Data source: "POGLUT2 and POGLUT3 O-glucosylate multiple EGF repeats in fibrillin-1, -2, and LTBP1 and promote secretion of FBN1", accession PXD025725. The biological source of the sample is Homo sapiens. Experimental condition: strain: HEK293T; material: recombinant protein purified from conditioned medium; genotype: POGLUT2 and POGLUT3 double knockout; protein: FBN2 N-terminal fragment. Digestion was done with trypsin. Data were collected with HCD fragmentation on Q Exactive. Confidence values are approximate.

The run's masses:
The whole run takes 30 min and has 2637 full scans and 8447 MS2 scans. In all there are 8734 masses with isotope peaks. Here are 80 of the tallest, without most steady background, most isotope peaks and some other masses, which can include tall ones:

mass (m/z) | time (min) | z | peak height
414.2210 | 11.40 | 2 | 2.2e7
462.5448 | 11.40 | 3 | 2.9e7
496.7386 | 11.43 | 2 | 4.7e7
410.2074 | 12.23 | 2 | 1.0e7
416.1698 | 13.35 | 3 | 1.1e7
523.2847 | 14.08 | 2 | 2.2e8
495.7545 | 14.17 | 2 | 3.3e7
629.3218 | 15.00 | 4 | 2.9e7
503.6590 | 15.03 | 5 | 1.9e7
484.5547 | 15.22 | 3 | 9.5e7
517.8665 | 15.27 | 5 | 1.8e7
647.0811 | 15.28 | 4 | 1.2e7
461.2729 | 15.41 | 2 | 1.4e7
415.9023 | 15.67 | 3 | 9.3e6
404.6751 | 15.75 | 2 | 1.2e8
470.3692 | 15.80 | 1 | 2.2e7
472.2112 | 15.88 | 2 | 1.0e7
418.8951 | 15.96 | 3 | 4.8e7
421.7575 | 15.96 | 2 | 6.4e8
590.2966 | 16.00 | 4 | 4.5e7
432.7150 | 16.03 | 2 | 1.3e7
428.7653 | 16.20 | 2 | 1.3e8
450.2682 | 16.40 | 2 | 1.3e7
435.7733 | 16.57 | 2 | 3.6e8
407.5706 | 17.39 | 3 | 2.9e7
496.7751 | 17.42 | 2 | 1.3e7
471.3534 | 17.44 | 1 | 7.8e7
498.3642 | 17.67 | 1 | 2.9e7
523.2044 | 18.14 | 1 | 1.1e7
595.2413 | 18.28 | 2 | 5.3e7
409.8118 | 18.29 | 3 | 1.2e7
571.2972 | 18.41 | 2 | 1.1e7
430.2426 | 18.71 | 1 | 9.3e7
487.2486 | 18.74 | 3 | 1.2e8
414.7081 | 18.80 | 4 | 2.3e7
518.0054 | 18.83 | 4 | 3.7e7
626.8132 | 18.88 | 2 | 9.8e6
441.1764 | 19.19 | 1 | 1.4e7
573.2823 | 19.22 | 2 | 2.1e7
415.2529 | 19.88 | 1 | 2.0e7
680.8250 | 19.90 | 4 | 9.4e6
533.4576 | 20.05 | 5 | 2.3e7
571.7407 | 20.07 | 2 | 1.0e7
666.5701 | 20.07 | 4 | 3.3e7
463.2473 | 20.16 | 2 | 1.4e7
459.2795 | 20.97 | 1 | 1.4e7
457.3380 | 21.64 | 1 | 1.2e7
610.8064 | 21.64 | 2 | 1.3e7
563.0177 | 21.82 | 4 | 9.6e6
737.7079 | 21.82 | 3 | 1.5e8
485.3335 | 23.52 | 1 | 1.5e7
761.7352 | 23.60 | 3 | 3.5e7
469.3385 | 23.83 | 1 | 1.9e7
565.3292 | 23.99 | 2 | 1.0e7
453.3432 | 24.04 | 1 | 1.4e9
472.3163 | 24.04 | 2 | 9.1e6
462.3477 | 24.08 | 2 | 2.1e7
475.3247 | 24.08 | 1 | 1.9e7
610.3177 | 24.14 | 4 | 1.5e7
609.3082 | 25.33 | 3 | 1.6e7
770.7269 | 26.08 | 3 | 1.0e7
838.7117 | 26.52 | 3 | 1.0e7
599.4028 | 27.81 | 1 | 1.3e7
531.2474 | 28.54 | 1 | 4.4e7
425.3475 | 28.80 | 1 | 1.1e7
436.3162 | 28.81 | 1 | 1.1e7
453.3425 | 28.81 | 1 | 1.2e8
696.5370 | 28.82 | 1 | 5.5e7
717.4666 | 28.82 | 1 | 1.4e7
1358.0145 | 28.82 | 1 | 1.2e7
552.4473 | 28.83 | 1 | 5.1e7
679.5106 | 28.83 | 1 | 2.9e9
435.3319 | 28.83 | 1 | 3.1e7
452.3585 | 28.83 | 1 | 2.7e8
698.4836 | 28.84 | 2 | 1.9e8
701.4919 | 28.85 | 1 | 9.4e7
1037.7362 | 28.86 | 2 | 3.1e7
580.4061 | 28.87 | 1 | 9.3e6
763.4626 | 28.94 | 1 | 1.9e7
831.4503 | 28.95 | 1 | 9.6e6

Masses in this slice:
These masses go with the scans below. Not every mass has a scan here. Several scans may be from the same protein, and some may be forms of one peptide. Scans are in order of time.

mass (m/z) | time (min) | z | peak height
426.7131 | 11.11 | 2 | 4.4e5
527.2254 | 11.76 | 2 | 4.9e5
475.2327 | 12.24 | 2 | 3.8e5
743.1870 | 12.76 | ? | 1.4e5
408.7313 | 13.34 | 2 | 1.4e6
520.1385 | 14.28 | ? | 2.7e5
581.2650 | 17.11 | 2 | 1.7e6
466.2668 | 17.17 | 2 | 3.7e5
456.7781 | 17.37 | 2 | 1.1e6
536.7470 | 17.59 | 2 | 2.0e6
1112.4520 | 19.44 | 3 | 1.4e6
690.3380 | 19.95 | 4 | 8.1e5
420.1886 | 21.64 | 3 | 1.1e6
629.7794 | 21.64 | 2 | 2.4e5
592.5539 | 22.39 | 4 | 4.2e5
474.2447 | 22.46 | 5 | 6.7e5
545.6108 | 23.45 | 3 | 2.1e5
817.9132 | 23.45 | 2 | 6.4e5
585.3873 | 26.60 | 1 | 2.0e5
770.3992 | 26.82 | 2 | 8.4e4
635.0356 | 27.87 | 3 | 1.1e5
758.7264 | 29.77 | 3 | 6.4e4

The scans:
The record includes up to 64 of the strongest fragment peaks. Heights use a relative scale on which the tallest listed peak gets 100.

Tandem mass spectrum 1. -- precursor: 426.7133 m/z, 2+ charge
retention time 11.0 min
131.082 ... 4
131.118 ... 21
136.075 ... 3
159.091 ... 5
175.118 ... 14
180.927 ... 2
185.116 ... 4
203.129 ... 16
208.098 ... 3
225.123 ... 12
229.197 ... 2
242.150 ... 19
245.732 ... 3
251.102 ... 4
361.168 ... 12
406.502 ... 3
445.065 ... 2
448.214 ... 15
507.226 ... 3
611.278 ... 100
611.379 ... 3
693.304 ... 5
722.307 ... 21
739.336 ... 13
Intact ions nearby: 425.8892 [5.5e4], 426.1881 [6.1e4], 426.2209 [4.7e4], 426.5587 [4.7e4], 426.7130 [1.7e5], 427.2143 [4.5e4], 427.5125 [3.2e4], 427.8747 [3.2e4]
Candidate sequences:
1) LQYSGER (firm)
Source protein: Calsyntenin-3 (CLSTN3, Q9BQT9)
Fragment annotation:
ion	m/z
y5	611.278
y6-NH3	722.307
b2	242.150
y4	448.214
y1	175.118
y6	739.336
y6-H2O(2+)	361.168
b2-NH3	225.123
YS internal	251.102
imm. Y	136.075

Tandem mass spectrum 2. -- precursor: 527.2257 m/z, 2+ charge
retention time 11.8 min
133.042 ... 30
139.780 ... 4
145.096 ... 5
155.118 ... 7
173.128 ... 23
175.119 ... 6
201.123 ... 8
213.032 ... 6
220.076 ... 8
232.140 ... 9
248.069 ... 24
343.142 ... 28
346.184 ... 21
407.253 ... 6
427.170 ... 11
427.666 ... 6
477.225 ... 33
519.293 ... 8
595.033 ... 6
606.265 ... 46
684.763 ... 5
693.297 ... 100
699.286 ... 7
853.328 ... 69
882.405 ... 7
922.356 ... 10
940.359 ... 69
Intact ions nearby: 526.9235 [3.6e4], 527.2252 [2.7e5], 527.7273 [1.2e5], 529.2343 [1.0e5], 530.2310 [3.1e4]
Candidate sequences:
1) LSC[+57.0215]SEMNGR (firm)
Source protein: Calsyntenin-3 (CLSTN3, Q9BQT9)
Fragment annotation:
ion	m/z
y6	693.297
y7	853.328
y8	940.359
y5	606.265
y4	477.225
imm. C(cam)	133.042
b3-H2O	343.142
SC[+57.0215] internal	248.069
a2	173.128
y3	346.184
y7(2+)	427.170
y8-H2O	922.356
y2	232.140
b2	201.123
SC[+57.0215]-CO internal	220.076
y1	175.119

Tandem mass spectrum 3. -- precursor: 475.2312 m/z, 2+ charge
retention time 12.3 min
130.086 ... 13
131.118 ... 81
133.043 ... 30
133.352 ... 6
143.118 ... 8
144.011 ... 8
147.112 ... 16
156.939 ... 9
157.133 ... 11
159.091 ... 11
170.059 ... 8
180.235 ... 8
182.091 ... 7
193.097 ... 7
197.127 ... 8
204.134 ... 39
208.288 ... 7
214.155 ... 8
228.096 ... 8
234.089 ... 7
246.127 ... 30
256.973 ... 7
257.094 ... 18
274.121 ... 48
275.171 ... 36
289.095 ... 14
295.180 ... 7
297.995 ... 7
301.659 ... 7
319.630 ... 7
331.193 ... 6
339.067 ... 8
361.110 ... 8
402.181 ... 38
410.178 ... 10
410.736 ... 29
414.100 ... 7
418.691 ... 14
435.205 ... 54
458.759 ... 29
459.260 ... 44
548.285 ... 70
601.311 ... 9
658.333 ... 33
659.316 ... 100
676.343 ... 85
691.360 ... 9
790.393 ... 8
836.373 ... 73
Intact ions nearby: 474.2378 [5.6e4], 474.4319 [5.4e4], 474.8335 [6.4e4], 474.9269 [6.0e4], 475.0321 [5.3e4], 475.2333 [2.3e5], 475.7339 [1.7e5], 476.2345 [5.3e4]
Candidate sequences:
1) LC[+57.0215]QLC[+57.0215]AGK (firm)
Source protein: Serotransferrin (TF, Q29443, Bos taurus), a common contaminant
Fragment annotation:
ion	m/z
y6-NH3	659.316
y6	676.343
y7	836.373
y5	548.285
y4	435.205
b2	274.121
y2	204.134
b3	402.181
y3	275.171
imm. C(cam)	133.043
a2	246.127
y1	147.112
y7(2+)	418.691
C[+57.0215]Q internal	289.095
y1-NH3	130.086
y7-NH3(2+)	410.178

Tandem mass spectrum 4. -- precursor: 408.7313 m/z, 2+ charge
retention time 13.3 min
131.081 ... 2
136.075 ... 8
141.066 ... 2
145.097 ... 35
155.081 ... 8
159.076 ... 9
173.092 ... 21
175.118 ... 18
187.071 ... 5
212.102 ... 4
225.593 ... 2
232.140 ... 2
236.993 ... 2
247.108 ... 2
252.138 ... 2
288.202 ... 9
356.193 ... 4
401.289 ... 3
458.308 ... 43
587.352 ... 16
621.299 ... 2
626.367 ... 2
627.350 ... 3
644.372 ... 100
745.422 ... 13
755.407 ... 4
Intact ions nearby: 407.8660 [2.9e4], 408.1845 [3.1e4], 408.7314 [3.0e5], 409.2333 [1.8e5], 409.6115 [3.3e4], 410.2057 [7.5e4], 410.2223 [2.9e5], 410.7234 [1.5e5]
Candidate sequences:
1) ATGEGLIR (firm)
Source protein: Calsyntenin-3 (CLSTN3, Q9BQT9)
Fragment annotation:
ion	m/z
y6	644.372
y4	458.308
a2	145.097
b2	173.092
y1	175.118
y5	587.352
y7	745.422
TG internal	159.076
y2	288.202
b2-H2O	155.081
GE internal	187.071
b3-H2O	212.102
y6-NH3	627.350
y3	401.289
TG-CO internal	131.081
TG-H2O internal	141.066
y6-H2O	626.367

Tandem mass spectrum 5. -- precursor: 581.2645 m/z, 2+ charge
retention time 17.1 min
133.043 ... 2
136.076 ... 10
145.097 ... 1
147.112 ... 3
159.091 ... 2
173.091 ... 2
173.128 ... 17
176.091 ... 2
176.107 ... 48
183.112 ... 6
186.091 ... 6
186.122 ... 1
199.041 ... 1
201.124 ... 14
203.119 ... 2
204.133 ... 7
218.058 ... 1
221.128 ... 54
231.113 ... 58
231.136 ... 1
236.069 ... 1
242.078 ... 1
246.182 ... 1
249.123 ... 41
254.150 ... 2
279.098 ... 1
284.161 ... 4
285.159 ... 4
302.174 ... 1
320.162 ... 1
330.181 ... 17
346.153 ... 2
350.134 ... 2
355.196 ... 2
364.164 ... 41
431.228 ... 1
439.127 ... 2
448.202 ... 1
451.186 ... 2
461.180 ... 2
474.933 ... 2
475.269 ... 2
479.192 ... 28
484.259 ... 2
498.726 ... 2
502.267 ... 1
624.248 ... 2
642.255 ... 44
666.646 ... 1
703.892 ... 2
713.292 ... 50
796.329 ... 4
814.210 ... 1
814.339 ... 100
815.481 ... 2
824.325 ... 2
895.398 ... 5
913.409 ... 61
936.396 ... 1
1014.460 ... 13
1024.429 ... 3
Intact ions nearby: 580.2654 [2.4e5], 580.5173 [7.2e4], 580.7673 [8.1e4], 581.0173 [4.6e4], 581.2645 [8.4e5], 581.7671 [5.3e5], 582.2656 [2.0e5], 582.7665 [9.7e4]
Candidate sequences:
1) FTVTAYDC[+57.0215]GK (firm)
Source protein: Calsyntenin-3 (CLSTN3, Q9BQT9)
Fragment annotation:
ion	m/z
y7	814.339
y8	913.409
b2-H2O	231.113
a2	221.128
y6	713.292
y5	642.255
y3	364.164
b2	249.123
y4	479.192
b3-H2O	330.181
TV-CO internal	173.128
TV internal	201.124
y9	1014.460
imm. Y	136.076
y2	204.133
TV-H2O internal	183.112
y8-H2O	895.398
y7-H2O	796.329
y1	147.112
AYD internal	350.134
YDC[+57.0215] internal	439.127
y9-H2O(2+)	498.726
TA internal	173.091
imm. C(cam)	133.043
TAYD internal	451.186
y5-H2O	624.248
y3-H2O	346.153
y4-H2O	461.180
TA-CO internal	145.097
b5-H2O	502.267
b4-H2O	431.228
y2-H2O	186.122
YD internal	279.098
y8-H2O(2+)	448.202
C[+57.0215]G internal	218.058

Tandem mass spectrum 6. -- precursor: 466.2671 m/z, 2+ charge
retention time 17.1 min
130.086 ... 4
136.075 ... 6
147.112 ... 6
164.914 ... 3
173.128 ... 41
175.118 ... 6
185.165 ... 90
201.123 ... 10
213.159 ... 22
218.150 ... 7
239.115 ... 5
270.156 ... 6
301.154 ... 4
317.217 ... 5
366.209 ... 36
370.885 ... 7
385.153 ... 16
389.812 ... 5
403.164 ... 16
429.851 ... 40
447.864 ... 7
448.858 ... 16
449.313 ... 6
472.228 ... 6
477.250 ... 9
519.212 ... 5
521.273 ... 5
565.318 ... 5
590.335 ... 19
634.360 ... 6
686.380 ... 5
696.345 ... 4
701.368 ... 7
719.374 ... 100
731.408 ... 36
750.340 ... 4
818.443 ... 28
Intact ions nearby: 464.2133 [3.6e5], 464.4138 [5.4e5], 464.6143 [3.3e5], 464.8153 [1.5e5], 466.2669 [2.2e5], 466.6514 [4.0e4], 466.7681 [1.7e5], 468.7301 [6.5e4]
Candidate sequences:
1) LVELC[+57.0215]VAK (firm)
Source protein: Ubiquitin carboxyl-terminal hydrolase 9X (USP9X, Q93008) (or a close relative)
Fragment annotation:
ion	m/z
y6	719.374
a2	185.165
y7	818.443
b2	213.159
y5	590.335
ELC[+57.0215]-H2O internal	385.153
ELC[+57.0215] internal	403.164
y2-NH3	201.123
y4	477.250
y6-H2O	701.368
y2	218.150
y1	147.112
y3	317.217
y1-NH3	130.086

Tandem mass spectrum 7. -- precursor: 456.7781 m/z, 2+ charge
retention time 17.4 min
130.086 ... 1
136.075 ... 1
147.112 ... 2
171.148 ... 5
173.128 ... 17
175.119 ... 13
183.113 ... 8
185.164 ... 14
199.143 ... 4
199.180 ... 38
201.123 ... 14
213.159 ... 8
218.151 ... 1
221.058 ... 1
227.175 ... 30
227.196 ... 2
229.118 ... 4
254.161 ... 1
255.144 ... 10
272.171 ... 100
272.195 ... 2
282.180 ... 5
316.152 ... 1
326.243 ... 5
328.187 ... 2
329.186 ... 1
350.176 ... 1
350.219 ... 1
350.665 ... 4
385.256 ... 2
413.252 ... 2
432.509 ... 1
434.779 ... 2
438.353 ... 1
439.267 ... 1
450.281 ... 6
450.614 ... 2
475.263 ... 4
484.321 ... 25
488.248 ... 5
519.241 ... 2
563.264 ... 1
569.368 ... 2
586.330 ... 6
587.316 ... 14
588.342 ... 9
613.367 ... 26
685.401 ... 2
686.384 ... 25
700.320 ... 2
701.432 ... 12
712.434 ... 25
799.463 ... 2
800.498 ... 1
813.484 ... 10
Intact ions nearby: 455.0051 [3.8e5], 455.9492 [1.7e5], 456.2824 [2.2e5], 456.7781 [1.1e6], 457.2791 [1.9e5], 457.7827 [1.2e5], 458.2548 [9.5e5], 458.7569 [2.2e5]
Candidate sequences:
1) VTVEVIPR (firm)
Source protein: Prothrombin (F2, P00735, Bos taurus), a common contaminant
Fragment annotation:
ion	m/z
y2	272.171
y5	613.367
y6	712.434
y4	484.321
a2	173.128
VI-CO internal	185.164
b2	201.123
y1	175.119
y7	813.484
y2-NH3	255.144
b2-H2O	183.113
VI internal	213.159
b3-H2O	282.180
VE internal	229.118
y3	385.256
VEV internal	328.187
a3	272.195
y2-H2O	254.161

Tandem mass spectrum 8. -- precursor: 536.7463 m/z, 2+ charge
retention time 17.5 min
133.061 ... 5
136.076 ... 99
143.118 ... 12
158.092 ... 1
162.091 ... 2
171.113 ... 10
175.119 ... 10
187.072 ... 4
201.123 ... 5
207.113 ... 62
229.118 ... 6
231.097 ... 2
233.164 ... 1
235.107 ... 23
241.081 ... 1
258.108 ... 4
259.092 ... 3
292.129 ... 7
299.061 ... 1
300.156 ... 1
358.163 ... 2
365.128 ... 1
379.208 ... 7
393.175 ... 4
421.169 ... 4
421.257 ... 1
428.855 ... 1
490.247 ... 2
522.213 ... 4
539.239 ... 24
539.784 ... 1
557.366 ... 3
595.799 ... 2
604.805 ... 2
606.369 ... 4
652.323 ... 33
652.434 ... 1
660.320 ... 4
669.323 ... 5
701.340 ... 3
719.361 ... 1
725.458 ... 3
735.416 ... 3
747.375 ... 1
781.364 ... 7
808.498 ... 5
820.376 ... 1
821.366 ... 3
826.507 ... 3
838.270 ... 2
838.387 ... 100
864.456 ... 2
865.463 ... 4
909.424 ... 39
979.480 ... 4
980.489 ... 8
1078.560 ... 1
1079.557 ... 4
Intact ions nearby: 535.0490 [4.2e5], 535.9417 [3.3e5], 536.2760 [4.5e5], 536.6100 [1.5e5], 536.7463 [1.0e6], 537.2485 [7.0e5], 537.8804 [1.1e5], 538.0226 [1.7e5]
Candidate sequences:
1) YAGEIC[+57.0215]GFR (firm)
Source protein: Calsyntenin-3 (CLSTN3, Q9BQT9)
Fragment annotation:
ion	m/z
y7	838.387
imm. Y	136.076
a2	207.113
y8	909.424
y5	652.323
y4	539.239
b2	235.107
y1	175.119
y6	781.364
y3	379.208
b3	292.129
y4-NH3	522.213
b4	421.169
AGE internal	258.108
GE internal	187.072
a4	393.175
y7-NH3	821.366
y1-NH3	158.092
y7-H2O	820.376
GEI internal	300.156
C[+57.0215]GF internal	365.128

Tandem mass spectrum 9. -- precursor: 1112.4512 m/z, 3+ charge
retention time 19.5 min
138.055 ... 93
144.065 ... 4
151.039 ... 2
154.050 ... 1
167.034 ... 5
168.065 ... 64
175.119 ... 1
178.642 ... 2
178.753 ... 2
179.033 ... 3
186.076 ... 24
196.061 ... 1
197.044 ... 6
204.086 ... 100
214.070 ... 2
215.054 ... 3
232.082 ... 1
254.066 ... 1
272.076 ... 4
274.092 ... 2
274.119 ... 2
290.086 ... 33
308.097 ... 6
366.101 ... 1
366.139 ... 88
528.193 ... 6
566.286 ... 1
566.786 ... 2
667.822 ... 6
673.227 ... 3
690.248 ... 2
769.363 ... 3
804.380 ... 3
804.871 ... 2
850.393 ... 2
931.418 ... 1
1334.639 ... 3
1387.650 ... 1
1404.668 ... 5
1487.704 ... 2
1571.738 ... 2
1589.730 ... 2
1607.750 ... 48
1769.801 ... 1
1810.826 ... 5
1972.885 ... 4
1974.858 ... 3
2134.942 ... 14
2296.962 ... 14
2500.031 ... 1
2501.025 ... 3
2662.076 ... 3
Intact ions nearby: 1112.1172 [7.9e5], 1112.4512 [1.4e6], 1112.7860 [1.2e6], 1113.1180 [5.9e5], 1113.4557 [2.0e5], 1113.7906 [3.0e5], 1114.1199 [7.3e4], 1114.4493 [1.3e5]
Candidate sequences: no peptide assigned

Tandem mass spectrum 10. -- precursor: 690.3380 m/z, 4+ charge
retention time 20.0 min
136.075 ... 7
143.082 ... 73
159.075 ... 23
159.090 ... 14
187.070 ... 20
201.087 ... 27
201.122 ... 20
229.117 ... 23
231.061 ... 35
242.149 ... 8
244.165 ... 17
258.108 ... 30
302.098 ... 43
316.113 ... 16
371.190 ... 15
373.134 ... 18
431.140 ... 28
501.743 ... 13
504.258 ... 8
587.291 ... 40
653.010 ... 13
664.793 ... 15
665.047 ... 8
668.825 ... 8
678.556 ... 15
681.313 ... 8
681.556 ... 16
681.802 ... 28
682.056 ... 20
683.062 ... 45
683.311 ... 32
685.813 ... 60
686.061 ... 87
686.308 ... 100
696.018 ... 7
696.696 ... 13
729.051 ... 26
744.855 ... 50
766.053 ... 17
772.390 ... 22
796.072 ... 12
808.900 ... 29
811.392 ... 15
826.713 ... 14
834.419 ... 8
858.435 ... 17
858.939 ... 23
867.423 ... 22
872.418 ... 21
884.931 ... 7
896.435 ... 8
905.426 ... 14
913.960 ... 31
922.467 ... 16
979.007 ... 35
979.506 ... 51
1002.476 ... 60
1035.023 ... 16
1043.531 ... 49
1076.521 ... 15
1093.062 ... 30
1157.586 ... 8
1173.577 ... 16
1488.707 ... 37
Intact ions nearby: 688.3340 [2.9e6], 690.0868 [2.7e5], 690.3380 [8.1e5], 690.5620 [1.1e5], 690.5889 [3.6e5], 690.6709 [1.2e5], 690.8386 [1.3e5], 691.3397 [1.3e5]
Candidate sequences:
1) AADDAEVEIQVKPTC[+57.0215]KPSWQGWNK via the M+1 peak (firm)
Source protein: Calsyntenin-3 (CLSTN3, Q9BQT9)
Fragment annotation:
ion	m/z
b2	143.082
y8	1002.476
y16(2+) M+1	979.506
y12(2+)	744.855
y17(2+)	1043.531
ADD internal	302.098
y12	1488.707
y16(2+)	979.007
y15-NH3(2+)	913.960
y18(2+)	1093.062
b3	258.108
y13(2+)	808.900
DDAE internal	431.140
y18(3+)	729.051
y14(2+) M+1	858.939
y22(3+)	872.418
b4	373.134
y14(2+)	858.435
DAE internal	316.113
y15(2+)	922.467
y17-NH3(2+)	1035.023
EIQ internal	371.190
y7	905.426
imm. W	159.090
y8(2+)	501.743
y16(3+)	653.010
y4	504.258
y19(2+)	1157.586
y17(3+)	696.018

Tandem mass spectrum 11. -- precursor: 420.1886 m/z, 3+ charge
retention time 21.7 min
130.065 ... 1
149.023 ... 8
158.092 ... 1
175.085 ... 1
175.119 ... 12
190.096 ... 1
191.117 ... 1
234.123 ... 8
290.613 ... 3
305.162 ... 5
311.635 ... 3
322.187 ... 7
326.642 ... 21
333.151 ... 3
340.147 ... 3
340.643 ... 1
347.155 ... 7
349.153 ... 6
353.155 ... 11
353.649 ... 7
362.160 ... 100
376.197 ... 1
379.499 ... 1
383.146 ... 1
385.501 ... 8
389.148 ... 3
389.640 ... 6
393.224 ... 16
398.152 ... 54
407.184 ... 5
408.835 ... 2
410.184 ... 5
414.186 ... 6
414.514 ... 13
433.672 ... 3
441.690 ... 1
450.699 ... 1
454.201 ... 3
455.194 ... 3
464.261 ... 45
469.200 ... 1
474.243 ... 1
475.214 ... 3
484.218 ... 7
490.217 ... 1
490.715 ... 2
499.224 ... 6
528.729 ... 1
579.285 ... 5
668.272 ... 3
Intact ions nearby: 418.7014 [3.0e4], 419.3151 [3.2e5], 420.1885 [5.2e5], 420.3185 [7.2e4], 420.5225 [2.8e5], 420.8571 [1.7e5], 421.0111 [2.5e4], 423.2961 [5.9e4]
Candidate sequences:
1) NFPSPVDAAFR with a calcium ion in place of two protons (+37.947 Da); the site is not settled (good)
Source protein: Hemopexin (HPX, P02790)
Fragment annotation:
ion	m/z
y4	464.261
y3	393.224
parent-NH3(3+)	414.514
y1	175.119
a2	234.123
y2	322.187
parent-H2O(3+)	414.186
y9(2+)	499.224
y2-NH3	305.162
y7(2+)	407.184
y9(3+)	333.151
y9-NH3(2+)	490.715
y3-NH3	376.197
y8(2+)	450.699
y9-H2O(2+)	490.217
y1-NH3	158.092
y8-H2O(2+)	441.690

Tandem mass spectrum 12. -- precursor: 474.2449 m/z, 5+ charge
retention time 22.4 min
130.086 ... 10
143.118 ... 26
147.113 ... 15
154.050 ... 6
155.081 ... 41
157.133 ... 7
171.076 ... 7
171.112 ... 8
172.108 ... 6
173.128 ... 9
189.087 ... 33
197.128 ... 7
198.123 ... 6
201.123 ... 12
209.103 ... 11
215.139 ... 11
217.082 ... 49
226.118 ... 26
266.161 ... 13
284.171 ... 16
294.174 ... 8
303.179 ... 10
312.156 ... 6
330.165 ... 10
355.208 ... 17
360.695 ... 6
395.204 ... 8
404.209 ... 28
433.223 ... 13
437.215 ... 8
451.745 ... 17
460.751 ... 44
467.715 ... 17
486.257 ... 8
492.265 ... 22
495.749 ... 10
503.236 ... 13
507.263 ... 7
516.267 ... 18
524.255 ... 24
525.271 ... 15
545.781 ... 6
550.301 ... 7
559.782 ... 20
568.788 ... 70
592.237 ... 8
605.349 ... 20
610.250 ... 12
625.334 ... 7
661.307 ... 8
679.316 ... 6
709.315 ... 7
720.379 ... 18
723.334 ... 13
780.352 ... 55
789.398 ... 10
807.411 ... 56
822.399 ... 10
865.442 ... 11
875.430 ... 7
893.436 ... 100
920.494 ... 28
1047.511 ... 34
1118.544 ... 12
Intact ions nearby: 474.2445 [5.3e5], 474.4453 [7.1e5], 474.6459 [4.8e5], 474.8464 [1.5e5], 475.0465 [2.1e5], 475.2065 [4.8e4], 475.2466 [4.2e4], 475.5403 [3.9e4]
Candidate sequences:
1) AVEHLDDLPGALSELSDLHAHK (firm)
Source protein: Hemoglobin subunit alpha (HBA, P01966, Bos taurus) (or a close relative), a common contaminant
Fragment annotation:
ion	m/z
b8	893.436
y10(2+)	568.788
y7	807.411
b7	780.352
SE internal	217.082
y8(2+)	460.751
PG internal	155.081
b10	1047.511
SE-CO internal	189.087
y8	920.494
y7(2+)	404.209
a2	143.118
PGA internal	226.118
b10(2+)	524.255
y4	492.265
y5	605.349
b11(2+)	559.782
y9-H2O(2+)	516.267
y6	720.379
y3	355.208
y8-H2O(2+)	451.745
y2	284.171
y1	147.113
y9(2+)	525.271
y2-H2O	266.161
LS internal	201.123
b11	1118.544
a8	865.442
HA internal	209.103
LSE internal	330.165
b9(2+)	495.749
y1-NH3	130.086
y7-H2O	789.398
y5(2+)	303.179
LS-CO internal	173.128
y7-H2O(2+)	395.204
b4	437.215
b2	171.112
b5	550.301
y11(2+)	625.334
b8-H2O	875.430
y6(2+)	360.695
LSE-H2O internal	312.156

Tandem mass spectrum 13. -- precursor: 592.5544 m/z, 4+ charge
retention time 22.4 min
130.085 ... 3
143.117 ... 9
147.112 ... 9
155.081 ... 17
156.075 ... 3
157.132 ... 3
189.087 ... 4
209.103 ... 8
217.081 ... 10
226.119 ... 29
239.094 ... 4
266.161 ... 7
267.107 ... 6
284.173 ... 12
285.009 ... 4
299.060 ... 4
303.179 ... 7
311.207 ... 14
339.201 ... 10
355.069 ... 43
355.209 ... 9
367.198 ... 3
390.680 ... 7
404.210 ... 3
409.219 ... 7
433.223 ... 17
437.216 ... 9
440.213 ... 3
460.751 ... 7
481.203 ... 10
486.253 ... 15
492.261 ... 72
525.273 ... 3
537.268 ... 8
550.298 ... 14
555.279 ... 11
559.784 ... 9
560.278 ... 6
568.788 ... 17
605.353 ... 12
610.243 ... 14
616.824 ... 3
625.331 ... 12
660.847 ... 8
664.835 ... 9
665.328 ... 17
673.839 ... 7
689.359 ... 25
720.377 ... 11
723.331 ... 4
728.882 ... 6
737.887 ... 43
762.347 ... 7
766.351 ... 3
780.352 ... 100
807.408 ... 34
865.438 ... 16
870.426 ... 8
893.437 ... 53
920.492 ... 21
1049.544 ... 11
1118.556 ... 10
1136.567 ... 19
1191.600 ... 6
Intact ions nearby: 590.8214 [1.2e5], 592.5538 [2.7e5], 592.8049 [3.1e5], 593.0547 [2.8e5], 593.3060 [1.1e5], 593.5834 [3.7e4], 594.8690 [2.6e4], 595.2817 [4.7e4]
The same neutral mass as scan 12, in a different charge state and at about the same time. Recurring here: that scan's y6, y7, y7(2+), y8, y8(2+), y9(2+), y10(2+) and y11(2+).
Candidate sequences:
1) AVEHLDDLPGALSELSDLHAHK (firm)
Source protein: Hemoglobin subunit alpha (HBA, P01966, Bos taurus) (or a close relative), a common contaminant
Fragment annotation:
ion	m/z
b7	780.352
y4	492.261
b8	893.437
y14(2+)	737.887
y7	807.408
PGA internal	226.119
y13(2+)	689.359
y8	920.492
y10	1136.567
y10(2+)	568.788
b6	665.328
PG internal	155.081
a8	865.438
b5	550.298
y5	605.353
y11(2+)	625.331
y2	284.173
PGALSE internal	555.279
y9	1049.544
y6	720.377
SE internal	217.081
HLDD internal	481.203
LPGA internal	339.201
b11	1118.556
a2	143.117
b4	437.216
y3	355.209
b11(2+)	559.784
y1	147.112
HA internal	209.103
y12(2+)	660.847
y8(2+)	460.751
a4	409.219
b7(2+)	390.680
y5(2+)	303.179
y2-H2O	266.161
b7-H2O	762.347
EH internal	267.107
y14-H2O(2+)	728.882
y10-NH3(2+)	560.278
SE-CO internal	189.087
y7(2+)	404.210
y1-NH3	130.085
y11-NH3(2+)	616.824
y9(2+)	525.273

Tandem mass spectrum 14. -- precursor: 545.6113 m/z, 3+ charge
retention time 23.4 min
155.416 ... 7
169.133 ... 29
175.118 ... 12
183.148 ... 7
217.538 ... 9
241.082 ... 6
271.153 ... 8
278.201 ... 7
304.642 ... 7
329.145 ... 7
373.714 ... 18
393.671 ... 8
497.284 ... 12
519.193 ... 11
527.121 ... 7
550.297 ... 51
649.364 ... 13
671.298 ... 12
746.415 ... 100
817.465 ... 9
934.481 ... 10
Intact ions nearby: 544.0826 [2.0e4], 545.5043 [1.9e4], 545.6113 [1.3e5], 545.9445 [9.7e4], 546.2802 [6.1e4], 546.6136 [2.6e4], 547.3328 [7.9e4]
Candidate sequences:
1) VNDVNEFAPVFVER (firm)
Source protein: Calsyntenin-3 (CLSTN3, Q9BQT9)
Fragment annotation:
ion	m/z
y6	746.415
y4	550.297
y6(2+)	373.714
y5	649.364
b6	671.298
y1	175.118
y7	817.465
b3	329.145

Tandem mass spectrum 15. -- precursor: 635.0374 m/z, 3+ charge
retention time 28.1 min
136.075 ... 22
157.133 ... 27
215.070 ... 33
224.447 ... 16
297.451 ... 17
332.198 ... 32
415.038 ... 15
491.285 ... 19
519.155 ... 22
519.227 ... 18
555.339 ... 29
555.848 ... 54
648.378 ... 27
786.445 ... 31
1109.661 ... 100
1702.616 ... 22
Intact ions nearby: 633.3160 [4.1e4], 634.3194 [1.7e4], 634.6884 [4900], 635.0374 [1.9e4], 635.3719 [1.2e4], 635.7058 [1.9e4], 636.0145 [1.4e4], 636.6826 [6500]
Candidate sequences:
1) IAFLYWPLLESARPVK (good)
Source protein: Calsyntenin-3 (CLSTN3, Q9BQT9)
Fragment annotation:
ion	m/z
y10	1109.661
b3	332.198
y7	786.445
y10(2+)	555.339
a2	157.133
y11(2+)	648.378
imm. Y	136.075

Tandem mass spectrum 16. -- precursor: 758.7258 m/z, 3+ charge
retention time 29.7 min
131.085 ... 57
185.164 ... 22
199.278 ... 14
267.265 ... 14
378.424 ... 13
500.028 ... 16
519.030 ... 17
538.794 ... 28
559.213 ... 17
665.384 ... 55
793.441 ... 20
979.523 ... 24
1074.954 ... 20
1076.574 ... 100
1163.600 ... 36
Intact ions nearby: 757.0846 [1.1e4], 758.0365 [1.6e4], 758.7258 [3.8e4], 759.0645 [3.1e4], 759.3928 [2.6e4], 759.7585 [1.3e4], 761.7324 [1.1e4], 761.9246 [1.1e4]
Candidate sequences:
1) IVEGQDAEVGLSPWQVMLFR (good)
Source protein: Prothrombin (F2, P00735, Bos taurus), a common contaminant
Fragment annotation:
ion	m/z
y8	1076.574
y5	665.384
y9	1163.600
y8(2+)	538.794
y7	979.523
a2	185.164
y6	793.441

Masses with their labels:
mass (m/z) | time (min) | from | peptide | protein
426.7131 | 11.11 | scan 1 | LQYSGER | CLSTN3
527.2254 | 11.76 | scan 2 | LSC[+57.0215]SEMNGR | CLSTN3
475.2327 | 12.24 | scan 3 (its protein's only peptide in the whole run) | LC[+57.0215]QLC[+57.0215]AGK | TF of Bos taurus, a contaminant (rests on one peptide)
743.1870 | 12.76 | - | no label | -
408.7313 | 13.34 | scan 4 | ATGEGLIR | CLSTN3
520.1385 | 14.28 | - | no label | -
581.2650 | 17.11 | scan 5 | FTVTAYDC[+57.0215]GK | CLSTN3
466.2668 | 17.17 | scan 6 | LVELC[+57.0215]VAK | USP9X (or a close relative)
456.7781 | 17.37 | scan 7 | VTVEVIPR | F2 of Bos taurus, a contaminant
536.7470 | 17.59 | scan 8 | YAGEIC[+57.0215]GFR | CLSTN3
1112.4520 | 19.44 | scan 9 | no label | -
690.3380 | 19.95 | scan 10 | AADDAEVEIQVKPTC[+57.0215]KPSWQGWNK via the M+1 peak | CLSTN3
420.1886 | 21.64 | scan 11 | NFPSPVDAAFR plus a calcium ion in place of two protons (+37.947 Da), site not determined | HPX
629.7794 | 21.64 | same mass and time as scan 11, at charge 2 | NFPSPVDAAFR with a calcium ion in place of two protons (+37.947 Da); the site is not settled | HPX
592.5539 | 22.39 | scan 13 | AVEHLDDLPGALSELSDLHAHK | HBA of Bos taurus (or a close relative), a contaminant
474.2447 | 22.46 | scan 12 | AVEHLDDLPGALSELSDLHAHK | HBA of Bos taurus (or a close relative), a contaminant
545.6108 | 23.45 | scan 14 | VNDVNEFAPVFVER | CLSTN3
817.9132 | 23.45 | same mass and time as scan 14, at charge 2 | VNDVNEFAPVFVER | CLSTN3
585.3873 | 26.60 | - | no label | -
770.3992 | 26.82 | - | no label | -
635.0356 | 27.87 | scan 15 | IAFLYWPLLESARPVK | CLSTN3
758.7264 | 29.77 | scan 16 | IVEGQDAEVGLSPWQVMLFR | F2 of Bos taurus, a contaminant

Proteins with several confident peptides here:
- Scans 1, 2, 4, 5, 8, 10, 14 and 15: 8 peptides of Calsyntenin-3 (CLSTN3, Q9BQT9). These scans cover residues 61-69, 85-92, 135-148, 206-212, 216-225, 228-251, 419-434 and 780-788 of its 956 residues.
- Scans 7 and 16: 2 peptides of Prothrombin (F2, P00735, Bos taurus), a common contaminant. These scans cover residues 192-199 and 367-386 of its 625 residues.